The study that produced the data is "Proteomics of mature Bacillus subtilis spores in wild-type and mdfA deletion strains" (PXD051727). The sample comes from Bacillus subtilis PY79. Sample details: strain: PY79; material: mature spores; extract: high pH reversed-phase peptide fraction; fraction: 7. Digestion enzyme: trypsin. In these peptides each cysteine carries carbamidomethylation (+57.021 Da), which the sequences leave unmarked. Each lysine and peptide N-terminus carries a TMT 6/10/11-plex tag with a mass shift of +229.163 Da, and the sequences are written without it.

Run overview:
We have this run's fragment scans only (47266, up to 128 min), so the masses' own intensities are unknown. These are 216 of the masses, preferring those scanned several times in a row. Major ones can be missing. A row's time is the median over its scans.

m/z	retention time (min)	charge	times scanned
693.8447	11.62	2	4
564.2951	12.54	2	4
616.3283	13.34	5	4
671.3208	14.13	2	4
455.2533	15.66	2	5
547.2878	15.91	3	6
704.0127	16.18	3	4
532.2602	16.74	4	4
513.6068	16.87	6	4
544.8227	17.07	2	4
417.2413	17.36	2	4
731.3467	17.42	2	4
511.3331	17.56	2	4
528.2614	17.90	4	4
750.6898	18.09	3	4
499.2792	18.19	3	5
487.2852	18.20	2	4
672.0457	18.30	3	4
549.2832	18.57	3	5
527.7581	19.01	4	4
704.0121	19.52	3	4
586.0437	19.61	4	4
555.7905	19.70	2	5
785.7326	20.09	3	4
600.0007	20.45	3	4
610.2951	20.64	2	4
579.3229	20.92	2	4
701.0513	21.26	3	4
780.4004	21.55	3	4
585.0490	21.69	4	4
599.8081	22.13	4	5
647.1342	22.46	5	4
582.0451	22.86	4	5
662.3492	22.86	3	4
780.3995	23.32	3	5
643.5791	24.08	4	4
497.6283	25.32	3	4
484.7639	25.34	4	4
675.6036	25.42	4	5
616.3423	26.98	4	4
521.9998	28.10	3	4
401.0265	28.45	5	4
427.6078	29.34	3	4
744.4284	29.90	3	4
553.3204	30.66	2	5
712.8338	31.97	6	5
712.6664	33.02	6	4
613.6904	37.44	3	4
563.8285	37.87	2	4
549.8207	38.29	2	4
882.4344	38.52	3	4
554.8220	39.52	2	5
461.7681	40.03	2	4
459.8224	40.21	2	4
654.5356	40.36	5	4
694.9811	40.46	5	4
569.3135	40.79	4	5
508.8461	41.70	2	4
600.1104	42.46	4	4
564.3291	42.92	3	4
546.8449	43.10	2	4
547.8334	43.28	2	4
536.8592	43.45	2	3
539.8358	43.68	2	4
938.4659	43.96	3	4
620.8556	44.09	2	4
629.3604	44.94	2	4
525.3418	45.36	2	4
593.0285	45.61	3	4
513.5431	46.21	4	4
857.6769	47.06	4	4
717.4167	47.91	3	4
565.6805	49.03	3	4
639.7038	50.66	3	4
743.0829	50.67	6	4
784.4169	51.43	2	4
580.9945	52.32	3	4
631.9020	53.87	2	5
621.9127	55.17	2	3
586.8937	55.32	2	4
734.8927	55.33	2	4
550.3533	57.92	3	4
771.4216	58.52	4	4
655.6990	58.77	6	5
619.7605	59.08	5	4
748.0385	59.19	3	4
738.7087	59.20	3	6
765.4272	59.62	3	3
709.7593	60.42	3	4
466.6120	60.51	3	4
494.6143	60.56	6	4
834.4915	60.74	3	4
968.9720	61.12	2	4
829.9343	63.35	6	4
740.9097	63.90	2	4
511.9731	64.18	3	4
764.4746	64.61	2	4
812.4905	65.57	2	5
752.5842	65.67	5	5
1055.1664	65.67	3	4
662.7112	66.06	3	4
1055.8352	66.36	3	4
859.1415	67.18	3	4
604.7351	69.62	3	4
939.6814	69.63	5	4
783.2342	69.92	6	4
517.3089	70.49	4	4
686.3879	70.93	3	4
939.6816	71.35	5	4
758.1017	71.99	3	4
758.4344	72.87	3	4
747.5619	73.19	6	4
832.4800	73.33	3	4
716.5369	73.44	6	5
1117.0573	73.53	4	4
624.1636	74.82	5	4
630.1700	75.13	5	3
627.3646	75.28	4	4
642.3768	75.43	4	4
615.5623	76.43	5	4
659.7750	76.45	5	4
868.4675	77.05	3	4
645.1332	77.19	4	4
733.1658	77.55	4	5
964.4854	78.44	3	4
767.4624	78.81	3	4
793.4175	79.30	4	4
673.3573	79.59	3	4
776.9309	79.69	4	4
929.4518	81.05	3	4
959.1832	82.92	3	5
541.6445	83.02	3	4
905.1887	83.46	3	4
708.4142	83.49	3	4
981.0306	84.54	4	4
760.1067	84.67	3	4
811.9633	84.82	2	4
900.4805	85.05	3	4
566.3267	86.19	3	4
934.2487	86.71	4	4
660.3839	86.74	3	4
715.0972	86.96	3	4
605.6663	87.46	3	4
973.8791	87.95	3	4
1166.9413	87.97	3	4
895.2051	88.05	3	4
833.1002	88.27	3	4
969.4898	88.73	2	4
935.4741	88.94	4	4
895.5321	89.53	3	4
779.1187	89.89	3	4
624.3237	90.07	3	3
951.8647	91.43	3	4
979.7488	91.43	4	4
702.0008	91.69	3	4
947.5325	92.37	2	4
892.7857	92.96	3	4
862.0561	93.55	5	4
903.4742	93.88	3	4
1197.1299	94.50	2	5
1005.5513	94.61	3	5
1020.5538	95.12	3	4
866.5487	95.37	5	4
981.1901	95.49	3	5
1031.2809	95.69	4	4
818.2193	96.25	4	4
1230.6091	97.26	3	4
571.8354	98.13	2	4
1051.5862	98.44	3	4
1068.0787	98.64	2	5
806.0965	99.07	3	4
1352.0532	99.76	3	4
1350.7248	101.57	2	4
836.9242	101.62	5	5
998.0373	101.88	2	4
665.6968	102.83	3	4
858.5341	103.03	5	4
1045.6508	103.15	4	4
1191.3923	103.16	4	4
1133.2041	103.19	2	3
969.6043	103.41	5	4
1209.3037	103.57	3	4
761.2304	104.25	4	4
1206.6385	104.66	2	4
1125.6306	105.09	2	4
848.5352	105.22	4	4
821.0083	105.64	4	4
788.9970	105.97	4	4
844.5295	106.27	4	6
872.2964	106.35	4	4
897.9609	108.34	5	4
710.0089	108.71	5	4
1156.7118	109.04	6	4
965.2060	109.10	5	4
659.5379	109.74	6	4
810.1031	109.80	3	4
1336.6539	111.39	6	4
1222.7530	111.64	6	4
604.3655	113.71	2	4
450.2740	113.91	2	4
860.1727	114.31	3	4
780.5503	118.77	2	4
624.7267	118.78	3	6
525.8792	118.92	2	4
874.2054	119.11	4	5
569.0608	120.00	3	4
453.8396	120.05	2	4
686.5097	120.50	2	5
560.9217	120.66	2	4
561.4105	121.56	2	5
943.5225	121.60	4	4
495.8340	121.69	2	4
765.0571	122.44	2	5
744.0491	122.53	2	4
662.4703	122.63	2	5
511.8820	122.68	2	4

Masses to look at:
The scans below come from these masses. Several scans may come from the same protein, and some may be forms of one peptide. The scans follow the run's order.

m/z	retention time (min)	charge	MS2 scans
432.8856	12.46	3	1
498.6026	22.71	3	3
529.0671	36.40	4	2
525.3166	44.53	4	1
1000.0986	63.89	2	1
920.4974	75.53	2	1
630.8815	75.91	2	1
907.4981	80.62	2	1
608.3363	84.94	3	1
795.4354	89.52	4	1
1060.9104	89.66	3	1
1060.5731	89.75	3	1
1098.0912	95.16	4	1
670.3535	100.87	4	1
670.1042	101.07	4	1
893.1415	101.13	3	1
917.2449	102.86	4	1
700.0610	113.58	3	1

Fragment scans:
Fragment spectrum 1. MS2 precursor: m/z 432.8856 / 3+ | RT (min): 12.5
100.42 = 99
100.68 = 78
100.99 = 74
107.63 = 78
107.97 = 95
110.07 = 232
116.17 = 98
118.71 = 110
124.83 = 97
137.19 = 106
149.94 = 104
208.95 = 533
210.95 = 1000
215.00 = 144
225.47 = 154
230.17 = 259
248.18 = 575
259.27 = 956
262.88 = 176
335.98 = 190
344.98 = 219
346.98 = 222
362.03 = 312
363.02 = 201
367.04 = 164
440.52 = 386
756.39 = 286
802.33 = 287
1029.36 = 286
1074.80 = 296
Hits: no confident match

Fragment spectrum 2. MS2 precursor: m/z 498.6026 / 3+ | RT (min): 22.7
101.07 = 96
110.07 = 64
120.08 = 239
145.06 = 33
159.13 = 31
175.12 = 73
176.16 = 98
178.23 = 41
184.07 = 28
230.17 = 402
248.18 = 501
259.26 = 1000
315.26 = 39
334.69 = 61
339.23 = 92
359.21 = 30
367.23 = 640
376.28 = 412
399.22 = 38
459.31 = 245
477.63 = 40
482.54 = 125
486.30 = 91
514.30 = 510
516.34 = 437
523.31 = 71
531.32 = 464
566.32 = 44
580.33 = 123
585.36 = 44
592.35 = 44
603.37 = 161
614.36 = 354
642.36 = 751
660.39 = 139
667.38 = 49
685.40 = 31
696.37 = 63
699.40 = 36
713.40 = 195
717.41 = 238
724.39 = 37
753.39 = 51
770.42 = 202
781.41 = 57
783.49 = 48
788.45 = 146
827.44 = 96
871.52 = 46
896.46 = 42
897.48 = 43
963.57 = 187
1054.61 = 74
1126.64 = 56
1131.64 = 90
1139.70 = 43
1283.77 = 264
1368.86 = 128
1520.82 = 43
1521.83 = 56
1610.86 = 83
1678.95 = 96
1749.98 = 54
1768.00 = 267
Hits:
#1 HFQAGGSGM(ox)K, probability 99%
From: Thiol-disulfide oxidoreductase YkuV (ykuV, O31699)
Assignments:
642.36	b3
367.23	b1
514.30	b2
516.34	y3-CH4SO
376.28	y1
230.17	whole tag
614.36	a3
459.31	y2-CH4SO
120.08	imm(F)
717.41	y6-CH4SO
770.42	b5
713.40	b4
603.37	y4-CH4SO
788.45	y7-CH4SO
660.39	y5-CH4SO
580.33	y3
827.44	b6
101.07	imm(Q)
339.23	a1
486.30	a2
523.31	y2
110.07	imm(H)
696.37	b4-NH3
781.41	y6
753.39	b5-NH3
896.46	b7-H2O
724.39	y5
685.40	a4

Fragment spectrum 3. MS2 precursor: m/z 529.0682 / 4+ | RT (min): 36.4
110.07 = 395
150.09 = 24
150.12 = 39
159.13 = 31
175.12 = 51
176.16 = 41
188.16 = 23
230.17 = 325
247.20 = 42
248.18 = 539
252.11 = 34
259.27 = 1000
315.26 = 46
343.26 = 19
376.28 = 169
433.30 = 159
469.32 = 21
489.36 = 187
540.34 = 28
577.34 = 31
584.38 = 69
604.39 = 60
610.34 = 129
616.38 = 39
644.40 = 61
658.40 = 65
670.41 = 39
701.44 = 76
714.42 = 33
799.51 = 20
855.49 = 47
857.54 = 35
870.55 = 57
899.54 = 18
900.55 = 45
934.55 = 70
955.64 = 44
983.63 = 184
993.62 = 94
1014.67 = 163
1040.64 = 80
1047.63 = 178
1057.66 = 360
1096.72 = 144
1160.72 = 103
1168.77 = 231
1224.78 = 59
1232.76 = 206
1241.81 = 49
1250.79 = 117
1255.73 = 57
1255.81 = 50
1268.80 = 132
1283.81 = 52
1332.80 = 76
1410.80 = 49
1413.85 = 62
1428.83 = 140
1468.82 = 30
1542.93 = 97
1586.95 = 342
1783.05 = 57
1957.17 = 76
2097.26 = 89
Hits:
#1 M(ox)KEAIIATHNPGK, probability 90%
From: dITP/XTP pyrophosphatase (ysnA, P94558)
Assignments:
110.07	imm(H)
230.17	whole tag
983.63	b5-CH4SO
1047.63	b5
376.28	y1
433.30	y2
1096.72	b6-CH4SO
1268.80	b8-CH4SO
1160.72	b6
1332.80	b8
934.55	b4
644.40	y4
870.55	b4-CH4SO
616.38	b7++
799.51	b3-CH4SO

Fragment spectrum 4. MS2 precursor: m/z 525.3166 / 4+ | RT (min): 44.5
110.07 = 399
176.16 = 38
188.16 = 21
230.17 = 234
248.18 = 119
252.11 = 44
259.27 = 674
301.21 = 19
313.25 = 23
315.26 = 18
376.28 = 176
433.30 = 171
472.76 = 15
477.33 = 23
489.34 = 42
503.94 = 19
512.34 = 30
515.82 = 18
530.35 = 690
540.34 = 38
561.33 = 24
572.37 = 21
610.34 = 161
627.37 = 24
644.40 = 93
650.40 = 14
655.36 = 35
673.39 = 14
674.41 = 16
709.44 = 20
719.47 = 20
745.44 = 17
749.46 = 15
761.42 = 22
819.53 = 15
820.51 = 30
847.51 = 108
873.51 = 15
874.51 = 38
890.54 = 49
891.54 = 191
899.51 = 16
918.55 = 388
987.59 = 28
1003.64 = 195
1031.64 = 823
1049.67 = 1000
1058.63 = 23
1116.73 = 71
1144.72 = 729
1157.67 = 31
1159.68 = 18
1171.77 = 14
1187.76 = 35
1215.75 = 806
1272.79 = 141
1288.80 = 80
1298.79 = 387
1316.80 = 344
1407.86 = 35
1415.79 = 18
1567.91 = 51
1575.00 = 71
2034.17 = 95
Hits:
#1 MKEAIIATHNPGK isolated at M+1, probability 99%
From: dITP/XTP pyrophosphatase (ysnA, P94558)
Assignments:
1031.64	b5
1215.75	b7
1144.72	b6
530.35	y3
110.07	imm(H)
918.55	b4
1298.79	b8-H2O
1316.80	b8
230.17	whole tag
1003.64	a5
376.28	y1
433.30	y2
847.51	b3
644.40	y4
1116.73	a6
1567.91	b10
252.11	internal HN
1187.76	a7
512.34	y3-H2O
627.37	y4-NH3

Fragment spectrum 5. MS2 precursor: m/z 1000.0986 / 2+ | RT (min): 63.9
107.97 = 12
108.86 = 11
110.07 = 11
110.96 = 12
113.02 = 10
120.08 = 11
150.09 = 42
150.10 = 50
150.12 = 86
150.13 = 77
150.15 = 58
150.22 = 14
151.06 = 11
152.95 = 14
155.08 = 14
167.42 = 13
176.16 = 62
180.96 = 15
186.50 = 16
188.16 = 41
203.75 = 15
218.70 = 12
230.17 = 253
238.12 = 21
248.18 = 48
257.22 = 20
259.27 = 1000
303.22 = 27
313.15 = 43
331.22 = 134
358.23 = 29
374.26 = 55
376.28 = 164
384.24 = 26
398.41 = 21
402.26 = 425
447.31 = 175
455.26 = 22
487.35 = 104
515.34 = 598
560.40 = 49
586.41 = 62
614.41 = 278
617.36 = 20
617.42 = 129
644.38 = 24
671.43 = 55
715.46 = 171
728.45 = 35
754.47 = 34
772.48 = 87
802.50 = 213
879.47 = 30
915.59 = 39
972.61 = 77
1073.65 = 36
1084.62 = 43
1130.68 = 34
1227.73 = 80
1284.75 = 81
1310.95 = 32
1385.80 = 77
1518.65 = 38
Hits:
#1 TALVTGPGTGIGQGIAK, probability 99%
From: 2-dehydro-3-deoxy-D-gluconate 5-dehydrogenase (kduD, P50842)
Assignments:
515.34	b3
402.26	b2
614.41	b4
230.17	whole tag
802.50	y6
447.31	y2
715.46	b5
376.28	y1
331.22	b1
617.42	y4
487.35	a3
772.48	b6
1284.75	y12
1227.73	y11
972.61	y8
1385.80	y13
586.41	a4
374.26	a2
560.40	y3
1084.62	b10
313.15	internal TGPG
915.59	y7
1073.65	y9
728.45	y5-NH3
754.47	b6-H2O
1130.68	y10
303.22	a1
384.24	b2-H2O
155.08	internal GP

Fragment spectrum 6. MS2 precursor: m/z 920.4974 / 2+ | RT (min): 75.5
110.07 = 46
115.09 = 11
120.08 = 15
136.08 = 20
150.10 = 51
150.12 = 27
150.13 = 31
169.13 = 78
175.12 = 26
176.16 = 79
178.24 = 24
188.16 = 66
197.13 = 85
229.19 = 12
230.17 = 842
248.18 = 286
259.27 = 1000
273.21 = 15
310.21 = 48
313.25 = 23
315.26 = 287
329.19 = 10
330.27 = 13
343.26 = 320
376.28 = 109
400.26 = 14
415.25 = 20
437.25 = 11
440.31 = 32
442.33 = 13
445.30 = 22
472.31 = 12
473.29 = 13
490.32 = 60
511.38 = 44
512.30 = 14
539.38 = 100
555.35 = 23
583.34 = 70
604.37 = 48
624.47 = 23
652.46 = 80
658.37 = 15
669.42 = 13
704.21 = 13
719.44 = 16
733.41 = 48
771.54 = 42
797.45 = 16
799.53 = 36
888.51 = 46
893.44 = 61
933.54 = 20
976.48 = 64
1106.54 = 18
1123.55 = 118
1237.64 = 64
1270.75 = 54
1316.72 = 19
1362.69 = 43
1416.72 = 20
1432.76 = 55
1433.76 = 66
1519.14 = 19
Hits:
#1 LPVIFM(ox)CENNK isolated at M+1, probability 99%
From: 2-oxoisovalerate dehydrogenase subunit alpha (bfmBAA, P37940)
Assignments:
230.17	whole tag
343.26	b1
315.26	a1
1123.55	y7-CH4SO
376.28	y1
539.38	b3
652.46	b4
1433.76	y10-CH4SO isotope
976.48	y6-CH4SO
893.44	y5
490.32	y2
1432.76	y10-CH4SO
733.41	y4
604.37	y3
310.21	internal PVI
511.38	a3
771.54	a5
799.53	b5
440.31	b2
624.47	a4
120.08	imm(F)
473.29	y2-NH3
472.31	y2-H2O

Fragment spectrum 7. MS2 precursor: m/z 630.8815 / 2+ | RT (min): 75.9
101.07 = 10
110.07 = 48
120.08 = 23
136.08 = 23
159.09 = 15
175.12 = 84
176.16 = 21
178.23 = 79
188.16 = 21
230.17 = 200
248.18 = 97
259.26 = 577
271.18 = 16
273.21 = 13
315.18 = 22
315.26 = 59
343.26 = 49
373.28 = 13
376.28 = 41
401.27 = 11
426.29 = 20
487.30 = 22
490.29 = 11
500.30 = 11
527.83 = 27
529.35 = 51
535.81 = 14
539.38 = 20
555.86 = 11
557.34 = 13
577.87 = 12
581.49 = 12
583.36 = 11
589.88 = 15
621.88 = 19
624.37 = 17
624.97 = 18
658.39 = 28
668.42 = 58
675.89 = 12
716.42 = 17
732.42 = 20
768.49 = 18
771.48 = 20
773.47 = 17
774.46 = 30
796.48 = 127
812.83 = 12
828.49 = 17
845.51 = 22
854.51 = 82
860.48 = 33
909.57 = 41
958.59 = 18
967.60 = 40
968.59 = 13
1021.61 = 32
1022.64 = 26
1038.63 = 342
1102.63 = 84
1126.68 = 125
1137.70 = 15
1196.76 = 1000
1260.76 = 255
Hits:
#1 LM(ox)LEQILR, probability 90%
From: UDP-glucose 4-epimerase (galE, P55180)
Assignments:
1260.76	prec
230.17	whole tag
796.48	b5-CH4SO
175.12	y1
854.51	y7-CH4SO
315.26	a1
668.42	b4-CH4SO
529.35	y4
343.26	b1
909.57	b6-CH4SO
860.48	b5
658.39	y5
539.38	b3-CH4SO
732.42	b4
426.29	b2-CH4SO
771.48	y6
621.88	prec-H2O++
271.18	y2-NH3
490.29	b2
101.07	imm(Q)

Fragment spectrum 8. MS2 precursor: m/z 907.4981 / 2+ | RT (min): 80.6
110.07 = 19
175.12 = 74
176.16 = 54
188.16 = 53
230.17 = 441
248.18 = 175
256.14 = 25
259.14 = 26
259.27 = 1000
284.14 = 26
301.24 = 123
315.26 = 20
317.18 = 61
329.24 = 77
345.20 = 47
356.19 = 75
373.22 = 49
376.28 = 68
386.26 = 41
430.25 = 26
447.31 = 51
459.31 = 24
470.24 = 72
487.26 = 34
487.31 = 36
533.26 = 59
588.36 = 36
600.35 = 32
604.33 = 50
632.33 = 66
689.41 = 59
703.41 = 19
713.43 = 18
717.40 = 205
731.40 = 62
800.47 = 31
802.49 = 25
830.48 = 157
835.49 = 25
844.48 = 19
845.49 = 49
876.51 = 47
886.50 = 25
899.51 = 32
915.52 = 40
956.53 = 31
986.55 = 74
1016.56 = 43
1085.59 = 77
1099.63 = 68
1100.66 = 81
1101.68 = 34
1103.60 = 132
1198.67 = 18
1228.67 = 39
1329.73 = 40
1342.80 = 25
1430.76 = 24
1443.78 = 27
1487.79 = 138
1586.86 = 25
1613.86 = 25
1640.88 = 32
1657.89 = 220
Hits:
#1 DMGVVLAFGM(ox)TAK, probability 90%
From: 2-oxoisovalerate dehydrogenase subunit alpha (bfmBAA, P37940)
Assignments:
230.17	whole tag
376.28	y1
632.33	b4
731.40	b5
533.26	b3
447.31	y2
604.33	a4
345.20	b1
915.52	b7
835.49	y6-CH4SO
703.41	a5
844.48	b6

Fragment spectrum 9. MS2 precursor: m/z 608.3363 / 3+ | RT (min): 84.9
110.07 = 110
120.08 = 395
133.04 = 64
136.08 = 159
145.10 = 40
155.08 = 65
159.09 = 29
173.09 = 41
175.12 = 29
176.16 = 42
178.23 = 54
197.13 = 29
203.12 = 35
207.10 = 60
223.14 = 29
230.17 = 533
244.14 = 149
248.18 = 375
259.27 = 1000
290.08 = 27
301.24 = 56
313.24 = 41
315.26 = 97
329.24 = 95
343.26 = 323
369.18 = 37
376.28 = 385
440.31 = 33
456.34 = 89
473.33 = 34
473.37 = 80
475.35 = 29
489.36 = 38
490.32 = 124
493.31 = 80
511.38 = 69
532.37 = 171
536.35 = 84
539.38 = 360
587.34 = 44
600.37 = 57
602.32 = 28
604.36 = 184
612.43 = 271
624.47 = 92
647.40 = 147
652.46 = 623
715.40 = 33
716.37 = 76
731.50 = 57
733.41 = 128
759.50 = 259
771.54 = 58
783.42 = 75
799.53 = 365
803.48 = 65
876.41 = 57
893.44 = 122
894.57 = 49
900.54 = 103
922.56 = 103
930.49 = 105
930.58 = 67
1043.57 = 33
Hits:
#1 LPVIFMCENNK, probability 99%
From: 2-oxoisovalerate dehydrogenase subunit alpha (bfmBAA, P37940)
Assignments:
652.46	b4
230.17	whole tag
120.08	imm(F)
376.28	y1
799.53	b5
539.38	b3
343.26	b1
604.36	y3
733.41	y4
490.32	y2
893.44	y5
315.26	a1
624.47	a4
511.38	a3
930.58	b6
133.04	imm(C(cam))
771.54	a5
876.41	y5-NH3
587.34	y3-NH3
715.40	y4-H2O
440.31	b2
197.13	internal PV
290.08	internal CE

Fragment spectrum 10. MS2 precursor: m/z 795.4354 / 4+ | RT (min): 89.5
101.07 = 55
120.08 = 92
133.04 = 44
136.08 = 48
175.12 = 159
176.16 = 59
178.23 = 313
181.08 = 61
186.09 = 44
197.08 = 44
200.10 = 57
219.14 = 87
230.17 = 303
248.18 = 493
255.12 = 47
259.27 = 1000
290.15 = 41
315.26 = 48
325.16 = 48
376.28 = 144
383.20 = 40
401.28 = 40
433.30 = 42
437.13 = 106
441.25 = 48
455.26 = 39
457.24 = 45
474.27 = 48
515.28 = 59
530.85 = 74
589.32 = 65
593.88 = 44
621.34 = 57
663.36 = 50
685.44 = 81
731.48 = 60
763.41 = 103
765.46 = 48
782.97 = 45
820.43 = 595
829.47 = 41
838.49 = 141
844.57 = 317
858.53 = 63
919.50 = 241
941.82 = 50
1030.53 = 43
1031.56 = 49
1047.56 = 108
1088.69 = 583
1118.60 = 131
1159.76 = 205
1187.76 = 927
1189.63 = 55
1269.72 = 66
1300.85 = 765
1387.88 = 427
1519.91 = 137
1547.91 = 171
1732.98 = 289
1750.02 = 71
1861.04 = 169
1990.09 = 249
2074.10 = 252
Hits:
#1 SGKIPFVISCQGQEAAQVGAAFALDR, probability 99%
From: 2-oxoisovalerate dehydrogenase subunit alpha (bfmBAA, P37940)
Assignments:
1187.76	b7
1300.85	b8
820.43	y8
1088.69	b6
1387.88	b9
844.57	b4
230.17	whole tag
1732.98	b12
1990.09	b14
919.50	y9
1159.76	a7
1547.91	b10
1861.04	b13
175.12	y1
838.49	b11++
1519.91	a10
1118.60	y11
1047.56	y10
763.41	y7
120.08	imm(F)
685.44	b9-H2O++
731.48	b3
515.28	y10-H2O++
621.34	y5
200.10	internal AQ
101.07	imm(Q)
1189.63	y12
474.27	y4
765.46	b10-H2O++
457.24	y4-NH3
133.04	imm(C(cam))
186.09	internal QG
1030.53	y10-NH3
290.15	y2

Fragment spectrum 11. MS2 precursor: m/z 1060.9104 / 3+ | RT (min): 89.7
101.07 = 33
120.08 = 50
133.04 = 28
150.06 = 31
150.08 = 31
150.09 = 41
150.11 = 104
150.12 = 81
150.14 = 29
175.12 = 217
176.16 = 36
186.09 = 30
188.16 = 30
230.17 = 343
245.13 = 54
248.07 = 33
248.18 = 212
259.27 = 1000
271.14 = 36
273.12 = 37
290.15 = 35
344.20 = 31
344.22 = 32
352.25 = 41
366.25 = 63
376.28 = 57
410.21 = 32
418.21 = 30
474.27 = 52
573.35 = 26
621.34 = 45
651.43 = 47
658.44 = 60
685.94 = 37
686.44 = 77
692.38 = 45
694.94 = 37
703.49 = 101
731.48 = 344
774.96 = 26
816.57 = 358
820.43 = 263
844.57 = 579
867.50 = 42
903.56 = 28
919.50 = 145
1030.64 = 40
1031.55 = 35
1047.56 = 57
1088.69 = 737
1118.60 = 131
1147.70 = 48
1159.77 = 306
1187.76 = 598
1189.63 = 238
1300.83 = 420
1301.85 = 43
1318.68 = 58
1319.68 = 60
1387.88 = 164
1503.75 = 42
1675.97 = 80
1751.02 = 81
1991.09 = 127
Hits:
#1 SGKIPFVISCQGQEAAQVGAAFALDR isolated at M+2, probability 95%
From: 2-oxoisovalerate dehydrogenase subunit alpha (bfmBAA, P37940)
Assignments:
1088.69	b6
1187.76	b7
844.57	b4
1300.83	b8
816.57	a4
731.48	b3
230.17	whole tag
1159.77	a7
820.43	y8
1189.63	y12
175.12	y1
1387.88	b9
919.50	y9
1118.60	y11
703.49	a3
1675.97	b11
366.25	b3++
1319.68	y13 isotope
1318.68	y13
1047.56	y10
245.13	internal PF
474.27	y4
120.08	imm(F)
621.34	y5
692.38	y6
1503.75	y15
273.12	y2-NH3
271.14	internal AAQ
290.15	y2
248.07	internal SC
101.07	imm(Q)
344.20	internal PFV
186.09	internal QG
133.04	imm(C(cam))

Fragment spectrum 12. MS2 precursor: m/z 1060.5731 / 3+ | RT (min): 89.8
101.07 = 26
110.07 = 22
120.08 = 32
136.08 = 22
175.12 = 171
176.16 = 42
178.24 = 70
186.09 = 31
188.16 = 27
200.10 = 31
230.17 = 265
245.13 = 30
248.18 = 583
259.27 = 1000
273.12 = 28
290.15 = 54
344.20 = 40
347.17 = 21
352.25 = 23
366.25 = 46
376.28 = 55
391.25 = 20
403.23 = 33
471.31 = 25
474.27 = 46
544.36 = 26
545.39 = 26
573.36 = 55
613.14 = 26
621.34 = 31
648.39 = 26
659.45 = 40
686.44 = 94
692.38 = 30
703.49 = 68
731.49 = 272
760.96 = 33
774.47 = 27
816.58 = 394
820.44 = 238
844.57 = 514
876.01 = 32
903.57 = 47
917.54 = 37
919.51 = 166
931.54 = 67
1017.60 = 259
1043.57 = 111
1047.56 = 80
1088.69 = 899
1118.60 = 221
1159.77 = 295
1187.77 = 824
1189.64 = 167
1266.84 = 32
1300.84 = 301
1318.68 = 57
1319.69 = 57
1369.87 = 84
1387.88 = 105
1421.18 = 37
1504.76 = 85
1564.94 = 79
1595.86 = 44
Hits:
#1 SGKIPFVISCQGQEAAQVGAAFALDR isolated at M+1, probability 70%
#2 SGKIPFVISCQGQ(deam)EAAQVGAAFALDR, probability 25%
The extra dalton could be deamidation or an isotope peak.
From: 2-oxoisovalerate dehydrogenase subunit alpha (bfmBAA, P37940)
Assignments under the best match:
1088.69	b6
1187.77	b7
844.57	b4
816.58	a4
1300.84	b8
1159.77	a7
731.49	b3
230.17	whole tag
820.44	y8
1118.60	y11
175.12	y1
1189.64	y12
919.51	y9
1387.88	b9
1369.87	b9-H2O
1047.56	y10
703.49	a3
1319.69	y13 isotope
1318.68	y13
290.15	y2
474.27	y4
366.25	b3++
344.20	internal PFV
403.23	y3
120.08	imm(F)
621.34	y5
186.09	internal QG
200.10	internal AQ
245.13	internal PF
692.38	y6
273.12	y2-NH3
774.47	b10++
101.07	imm(Q)
471.31	b5++
347.17	internal GAAF

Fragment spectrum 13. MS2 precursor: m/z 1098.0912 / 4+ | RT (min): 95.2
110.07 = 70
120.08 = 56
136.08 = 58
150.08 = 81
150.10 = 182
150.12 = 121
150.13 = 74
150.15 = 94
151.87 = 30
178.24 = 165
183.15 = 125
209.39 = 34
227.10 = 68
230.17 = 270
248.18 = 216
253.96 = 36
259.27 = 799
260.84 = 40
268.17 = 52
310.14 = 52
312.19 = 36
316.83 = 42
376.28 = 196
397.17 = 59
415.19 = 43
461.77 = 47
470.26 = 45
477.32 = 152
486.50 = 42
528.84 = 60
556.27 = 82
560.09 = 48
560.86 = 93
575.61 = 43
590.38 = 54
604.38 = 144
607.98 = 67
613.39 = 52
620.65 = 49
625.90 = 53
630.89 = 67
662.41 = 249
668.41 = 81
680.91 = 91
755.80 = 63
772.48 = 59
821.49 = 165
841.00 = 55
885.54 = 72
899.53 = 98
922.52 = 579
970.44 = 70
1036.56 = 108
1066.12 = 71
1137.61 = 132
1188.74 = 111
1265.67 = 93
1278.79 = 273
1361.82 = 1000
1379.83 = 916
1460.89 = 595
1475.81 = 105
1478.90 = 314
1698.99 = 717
Hits:
#1 KIVFSSSATVYGVPETSPITEDFPLGATNPYGQTK, probability 90%
From: UDP-glucose 4-epimerase (galE, P55180)
Assignments:
1361.82	b9-H2O
1379.83	b9
1698.99	b12
1460.89	b10-H2O
922.52	y6
1478.90	b10
1278.79	b8
230.17	whole tag
662.41	y4
376.28	y1
821.49	b11++
477.32	y2
604.38	b7++
1137.61	y8
1036.56	y7
1475.81	y12
899.53	b13++
560.86	b6++
1265.67	y10
556.27	internal PITED
227.10	internal PE
630.89	b8-H2O++
136.08	imm(Y)
120.08	imm(F)
841.00	b12-H2O++
268.17	internal PLG
461.77	y6++
415.19	internal PETS
312.19	internal PIT

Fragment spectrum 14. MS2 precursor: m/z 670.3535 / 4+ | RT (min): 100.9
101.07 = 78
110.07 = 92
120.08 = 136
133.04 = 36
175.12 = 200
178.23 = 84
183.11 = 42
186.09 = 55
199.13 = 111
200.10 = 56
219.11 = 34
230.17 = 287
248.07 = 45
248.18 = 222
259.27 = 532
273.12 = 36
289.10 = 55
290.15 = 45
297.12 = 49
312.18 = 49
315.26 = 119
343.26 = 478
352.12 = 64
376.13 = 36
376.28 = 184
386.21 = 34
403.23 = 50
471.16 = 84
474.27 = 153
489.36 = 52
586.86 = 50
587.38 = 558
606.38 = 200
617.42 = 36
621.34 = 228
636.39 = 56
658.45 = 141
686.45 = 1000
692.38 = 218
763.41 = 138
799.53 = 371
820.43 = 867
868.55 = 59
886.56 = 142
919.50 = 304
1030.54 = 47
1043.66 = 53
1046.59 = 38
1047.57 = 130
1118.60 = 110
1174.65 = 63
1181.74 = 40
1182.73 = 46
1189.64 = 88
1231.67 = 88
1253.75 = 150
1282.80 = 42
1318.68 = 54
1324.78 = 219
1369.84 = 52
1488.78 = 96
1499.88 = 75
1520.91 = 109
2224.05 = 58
Hits:
#1 IPFVISCQGQEAAQVGAAFALDR isolated at M+1, probability 99%
From: 2-oxoisovalerate dehydrogenase subunit alpha (bfmBAA, P37940)
Assignments:
686.45	b4
820.43	y8
587.38	b3
343.26	b1
799.53	b5
919.50	y9
230.17	whole tag
621.34	y5
692.38	y6
175.12	y1
474.27	y4
886.56	b6
658.45	a4
763.41	y7
120.08	imm(F)
1047.57	y10
315.26	a1
1118.60	y11
1488.78	b11
1189.64	y12
1231.67	b9
101.07	imm(Q)
1174.65	b8
868.55	b6-H2O
200.10	internal AQ
289.10	internal CQ
186.09	internal QG
1318.68	y13
403.23	y3
1030.54	y10-NH3
248.07	internal SC
290.15	y2
1046.59	b7
273.12	y2-NH3
133.04	imm(C(cam))
376.13	internal SCQ
386.21	y3-NH3
219.11	internal AF

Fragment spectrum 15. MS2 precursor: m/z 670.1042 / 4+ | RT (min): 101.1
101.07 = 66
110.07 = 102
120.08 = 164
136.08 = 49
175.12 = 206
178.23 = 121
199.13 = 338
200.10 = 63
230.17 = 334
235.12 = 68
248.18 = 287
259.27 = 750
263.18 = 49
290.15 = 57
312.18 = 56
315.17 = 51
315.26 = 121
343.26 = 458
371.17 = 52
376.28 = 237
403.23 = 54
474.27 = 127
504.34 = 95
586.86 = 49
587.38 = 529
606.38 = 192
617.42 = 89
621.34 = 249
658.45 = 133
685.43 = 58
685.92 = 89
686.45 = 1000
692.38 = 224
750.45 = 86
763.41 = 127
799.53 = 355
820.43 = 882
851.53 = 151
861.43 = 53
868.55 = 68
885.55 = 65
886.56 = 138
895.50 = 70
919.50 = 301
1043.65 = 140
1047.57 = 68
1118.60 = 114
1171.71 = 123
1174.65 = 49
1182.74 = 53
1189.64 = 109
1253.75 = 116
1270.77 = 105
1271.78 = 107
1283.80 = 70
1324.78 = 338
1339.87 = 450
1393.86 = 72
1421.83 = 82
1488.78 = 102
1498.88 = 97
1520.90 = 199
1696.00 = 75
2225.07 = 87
Relative to scan 10, this peptide measures about 501.32 Da lighter. Recurring here: scan 10's y2, y4, y5, y7, y8, y9, y11 and y12. Shifted by that mass: that scan's b6 to 587.38 (b3 here), b7 to 686.45 (b4 here), b8 to 799.53 (b5 here), b9 to 886.56 (b6 here), b14 to 1488.78 (b11 here).
Hits:
#1 IPFVISCQGQEAAQVGAAFALDR, probability 99%
From: 2-oxoisovalerate dehydrogenase subunit alpha (bfmBAA, P37940)
Assignments:
686.45	b4
820.43	y8
587.38	b3
343.26	b1
799.53	b5
230.17	whole tag
919.50	y9
621.34	y5
692.38	y6
175.12	y1
120.08	imm(F)
886.56	b6
658.45	a4
474.27	y4
763.41	y7
315.26	a1
1118.60	y11
1189.64	y12
1488.78	b11
868.55	b6-H2O
101.07	imm(Q)
200.10	internal AQ
290.15	y2
403.23	y3
1174.65	b8

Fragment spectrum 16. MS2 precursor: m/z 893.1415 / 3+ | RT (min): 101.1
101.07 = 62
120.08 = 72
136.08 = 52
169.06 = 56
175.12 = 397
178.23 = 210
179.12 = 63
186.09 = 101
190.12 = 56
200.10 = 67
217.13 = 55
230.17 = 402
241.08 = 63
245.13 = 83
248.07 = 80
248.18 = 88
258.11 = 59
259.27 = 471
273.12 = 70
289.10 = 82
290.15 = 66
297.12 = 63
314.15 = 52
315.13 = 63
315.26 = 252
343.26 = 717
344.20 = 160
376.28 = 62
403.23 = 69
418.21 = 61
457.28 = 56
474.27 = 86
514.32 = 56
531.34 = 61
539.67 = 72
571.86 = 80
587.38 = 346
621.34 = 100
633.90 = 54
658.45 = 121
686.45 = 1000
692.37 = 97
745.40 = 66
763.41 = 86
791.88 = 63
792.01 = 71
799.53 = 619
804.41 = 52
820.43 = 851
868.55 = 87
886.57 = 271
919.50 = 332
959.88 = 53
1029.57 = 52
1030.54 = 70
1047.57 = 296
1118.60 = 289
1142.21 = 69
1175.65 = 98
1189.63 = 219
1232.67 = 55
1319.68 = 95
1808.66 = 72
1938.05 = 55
Same neutral mass as scan 15, in a different charge state and at about the same time. The peaks in common include scan 15's y4, y5, y6, y7, y8, y9, y11 and y12.
Hits:
#1 IPFVISCQGQEAAQVGAAFALDR, probability 90%
From: 2-oxoisovalerate dehydrogenase subunit alpha (bfmBAA, P37940)
Assignments:
686.45	b4
820.43	y8
343.26	b1
799.53	b5
230.17	whole tag
175.12	y1
587.38	b3
919.50	y9
1047.57	y10
1118.60	y11
886.57	b6
315.26	a1
1189.63	y12
344.20	internal PFV
658.45	a4
186.09	internal QG
621.34	y5
692.37	y6
868.55	b6-H2O
763.41	y7
474.27	y4
245.13	internal PF
289.10	internal CQ
248.07	internal SC
120.08	imm(F)
273.12	y2-NH3
1030.54	y10-NH3
403.23	y3
200.10	internal AQ
745.40	y7-H2O
290.15	y2
297.12	internal GQE-H2O
315.13	internal GQE
101.07	imm(Q)
258.11	internal QE
457.28	internal PFVI
217.13	internal PF-CO
314.15	internal QGQ

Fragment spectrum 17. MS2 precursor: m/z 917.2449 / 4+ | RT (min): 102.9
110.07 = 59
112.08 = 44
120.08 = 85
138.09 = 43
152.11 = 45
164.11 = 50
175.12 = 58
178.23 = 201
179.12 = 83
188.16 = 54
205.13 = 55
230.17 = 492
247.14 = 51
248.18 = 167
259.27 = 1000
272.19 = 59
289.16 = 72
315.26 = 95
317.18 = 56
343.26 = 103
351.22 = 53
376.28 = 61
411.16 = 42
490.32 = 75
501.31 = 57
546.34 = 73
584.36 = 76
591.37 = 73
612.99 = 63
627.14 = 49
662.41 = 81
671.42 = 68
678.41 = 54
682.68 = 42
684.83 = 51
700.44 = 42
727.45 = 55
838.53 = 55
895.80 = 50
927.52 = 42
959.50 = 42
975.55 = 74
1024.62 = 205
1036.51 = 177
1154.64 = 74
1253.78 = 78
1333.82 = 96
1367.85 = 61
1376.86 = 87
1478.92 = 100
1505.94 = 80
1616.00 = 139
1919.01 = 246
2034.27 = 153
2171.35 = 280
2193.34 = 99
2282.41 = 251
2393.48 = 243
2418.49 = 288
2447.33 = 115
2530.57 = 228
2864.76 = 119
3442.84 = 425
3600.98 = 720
Hits:
#1 IFTSFTLDM(ox)SKPEAIKDSAAELFENR isolated at M+2, probability 90%
From: 2-dehydro-3-deoxy-D-gluconate 5-dehydrogenase (kduD, P50842)
Assignments:
230.17	whole tag
1919.01	y15
1036.51	y9
343.26	b1
315.26	a1
120.08	imm(F)
490.32	b2
1154.64	b8
591.37	b3
289.16	y2
175.12	y1
678.41	b4

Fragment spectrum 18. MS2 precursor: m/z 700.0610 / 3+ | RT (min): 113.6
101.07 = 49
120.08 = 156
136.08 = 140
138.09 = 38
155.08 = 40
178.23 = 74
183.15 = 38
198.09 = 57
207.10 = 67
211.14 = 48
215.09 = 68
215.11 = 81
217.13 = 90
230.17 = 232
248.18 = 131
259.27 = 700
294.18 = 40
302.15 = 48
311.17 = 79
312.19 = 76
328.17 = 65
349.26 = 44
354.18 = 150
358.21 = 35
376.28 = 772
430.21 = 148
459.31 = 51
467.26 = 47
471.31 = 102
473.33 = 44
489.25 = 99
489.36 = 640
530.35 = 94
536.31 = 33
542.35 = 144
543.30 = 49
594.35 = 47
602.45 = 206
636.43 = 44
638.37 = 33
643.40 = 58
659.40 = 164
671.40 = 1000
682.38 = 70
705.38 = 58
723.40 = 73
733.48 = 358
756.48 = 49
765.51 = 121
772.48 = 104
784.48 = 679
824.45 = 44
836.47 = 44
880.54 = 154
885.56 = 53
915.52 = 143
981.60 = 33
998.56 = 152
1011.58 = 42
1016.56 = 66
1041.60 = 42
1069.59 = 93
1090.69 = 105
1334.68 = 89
Hits:
#1 AGIAEIMTAMDYLIK, probability 99%
From: Peptidase T (pepT, P55179)
Assignments:
671.40	b5
376.28	y1
784.48	b6
489.36	y2
230.17	whole tag
602.45	y3
880.54	y5
998.56	b8-H2O
542.35	b4
915.52	b7
136.08	imm(Y)
765.51	y4
471.31	b3
1069.59	b9-H2O
1016.56	b8
643.40	a5
543.30	y12+++
756.48	a6
1011.58	y6

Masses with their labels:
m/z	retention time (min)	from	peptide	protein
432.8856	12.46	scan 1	no label	-
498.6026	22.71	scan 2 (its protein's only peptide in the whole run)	HFQAGGSGM(ox)K	ykuV (rests on one peptide)
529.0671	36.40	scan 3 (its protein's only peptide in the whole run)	M(ox)KEAIIATHNPGK	ysnA (rests on one peptide)
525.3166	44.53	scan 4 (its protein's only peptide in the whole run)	MKEAIIATHNPGK isolated at M+1	ysnA (rests on one peptide)
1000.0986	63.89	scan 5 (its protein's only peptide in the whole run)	TALVTGPGTGIGQGIAK	kduD (rests on one peptide)
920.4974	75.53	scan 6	LPVIFM(ox)CENNK isolated at M+1	bfmBAA
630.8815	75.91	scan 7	LM(ox)LEQILR	galE
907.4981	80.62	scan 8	DMGVVLAFGM(ox)TAK	bfmBAA
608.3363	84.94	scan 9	LPVIFMCENNK	bfmBAA
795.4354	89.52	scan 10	SGKIPFVISCQGQEAAQVGAAFALDR	bfmBAA
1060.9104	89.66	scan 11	SGKIPFVISCQGQEAAQVGAAFALDR isolated at M+2	bfmBAA
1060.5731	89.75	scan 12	SGKIPFVISCQGQEAAQVGAAFALDR isolated at M+1 (uncertain)	bfmBAA
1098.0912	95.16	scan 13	KIVFSSSATVYGVPETSPITEDFPLGATNPYGQTK	galE
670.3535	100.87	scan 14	IPFVISCQGQEAAQVGAAFALDR isolated at M+1	bfmBAA
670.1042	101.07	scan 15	IPFVISCQGQEAAQVGAAFALDR	bfmBAA
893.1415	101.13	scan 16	IPFVISCQGQEAAQVGAAFALDR	bfmBAA
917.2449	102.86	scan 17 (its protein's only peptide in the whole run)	IFTSFTLDM(ox)SKPEAIKDSAAELFENR isolated at M+2	kduD (rests on one peptide)
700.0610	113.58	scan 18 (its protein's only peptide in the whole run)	AGIAEIMTAMDYLIK	pepT (rests on one peptide)

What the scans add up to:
- Scans 5 and 17: 2 peptides of 2-dehydro-3-deoxy-D-gluconate 5-dehydrogenase (kduD, P50842). These scans cover residues 14-30 and 61-86 of its 254 residues.
- Scans 6, 8, 9, 10, 11, 12, 14, 15 and 16: 4 peptides of 2-oxoisovalerate dehydrogenase subunit alpha (bfmBAA, P37940). These scans cover residues 39-64, 75-87 and 174-184 of its 330 residues.
- Scans 7 and 13: 2 peptides of UDP-glucose 4-epimerase (galE, P55180). These scans cover residues 118-160 of its 339 residues.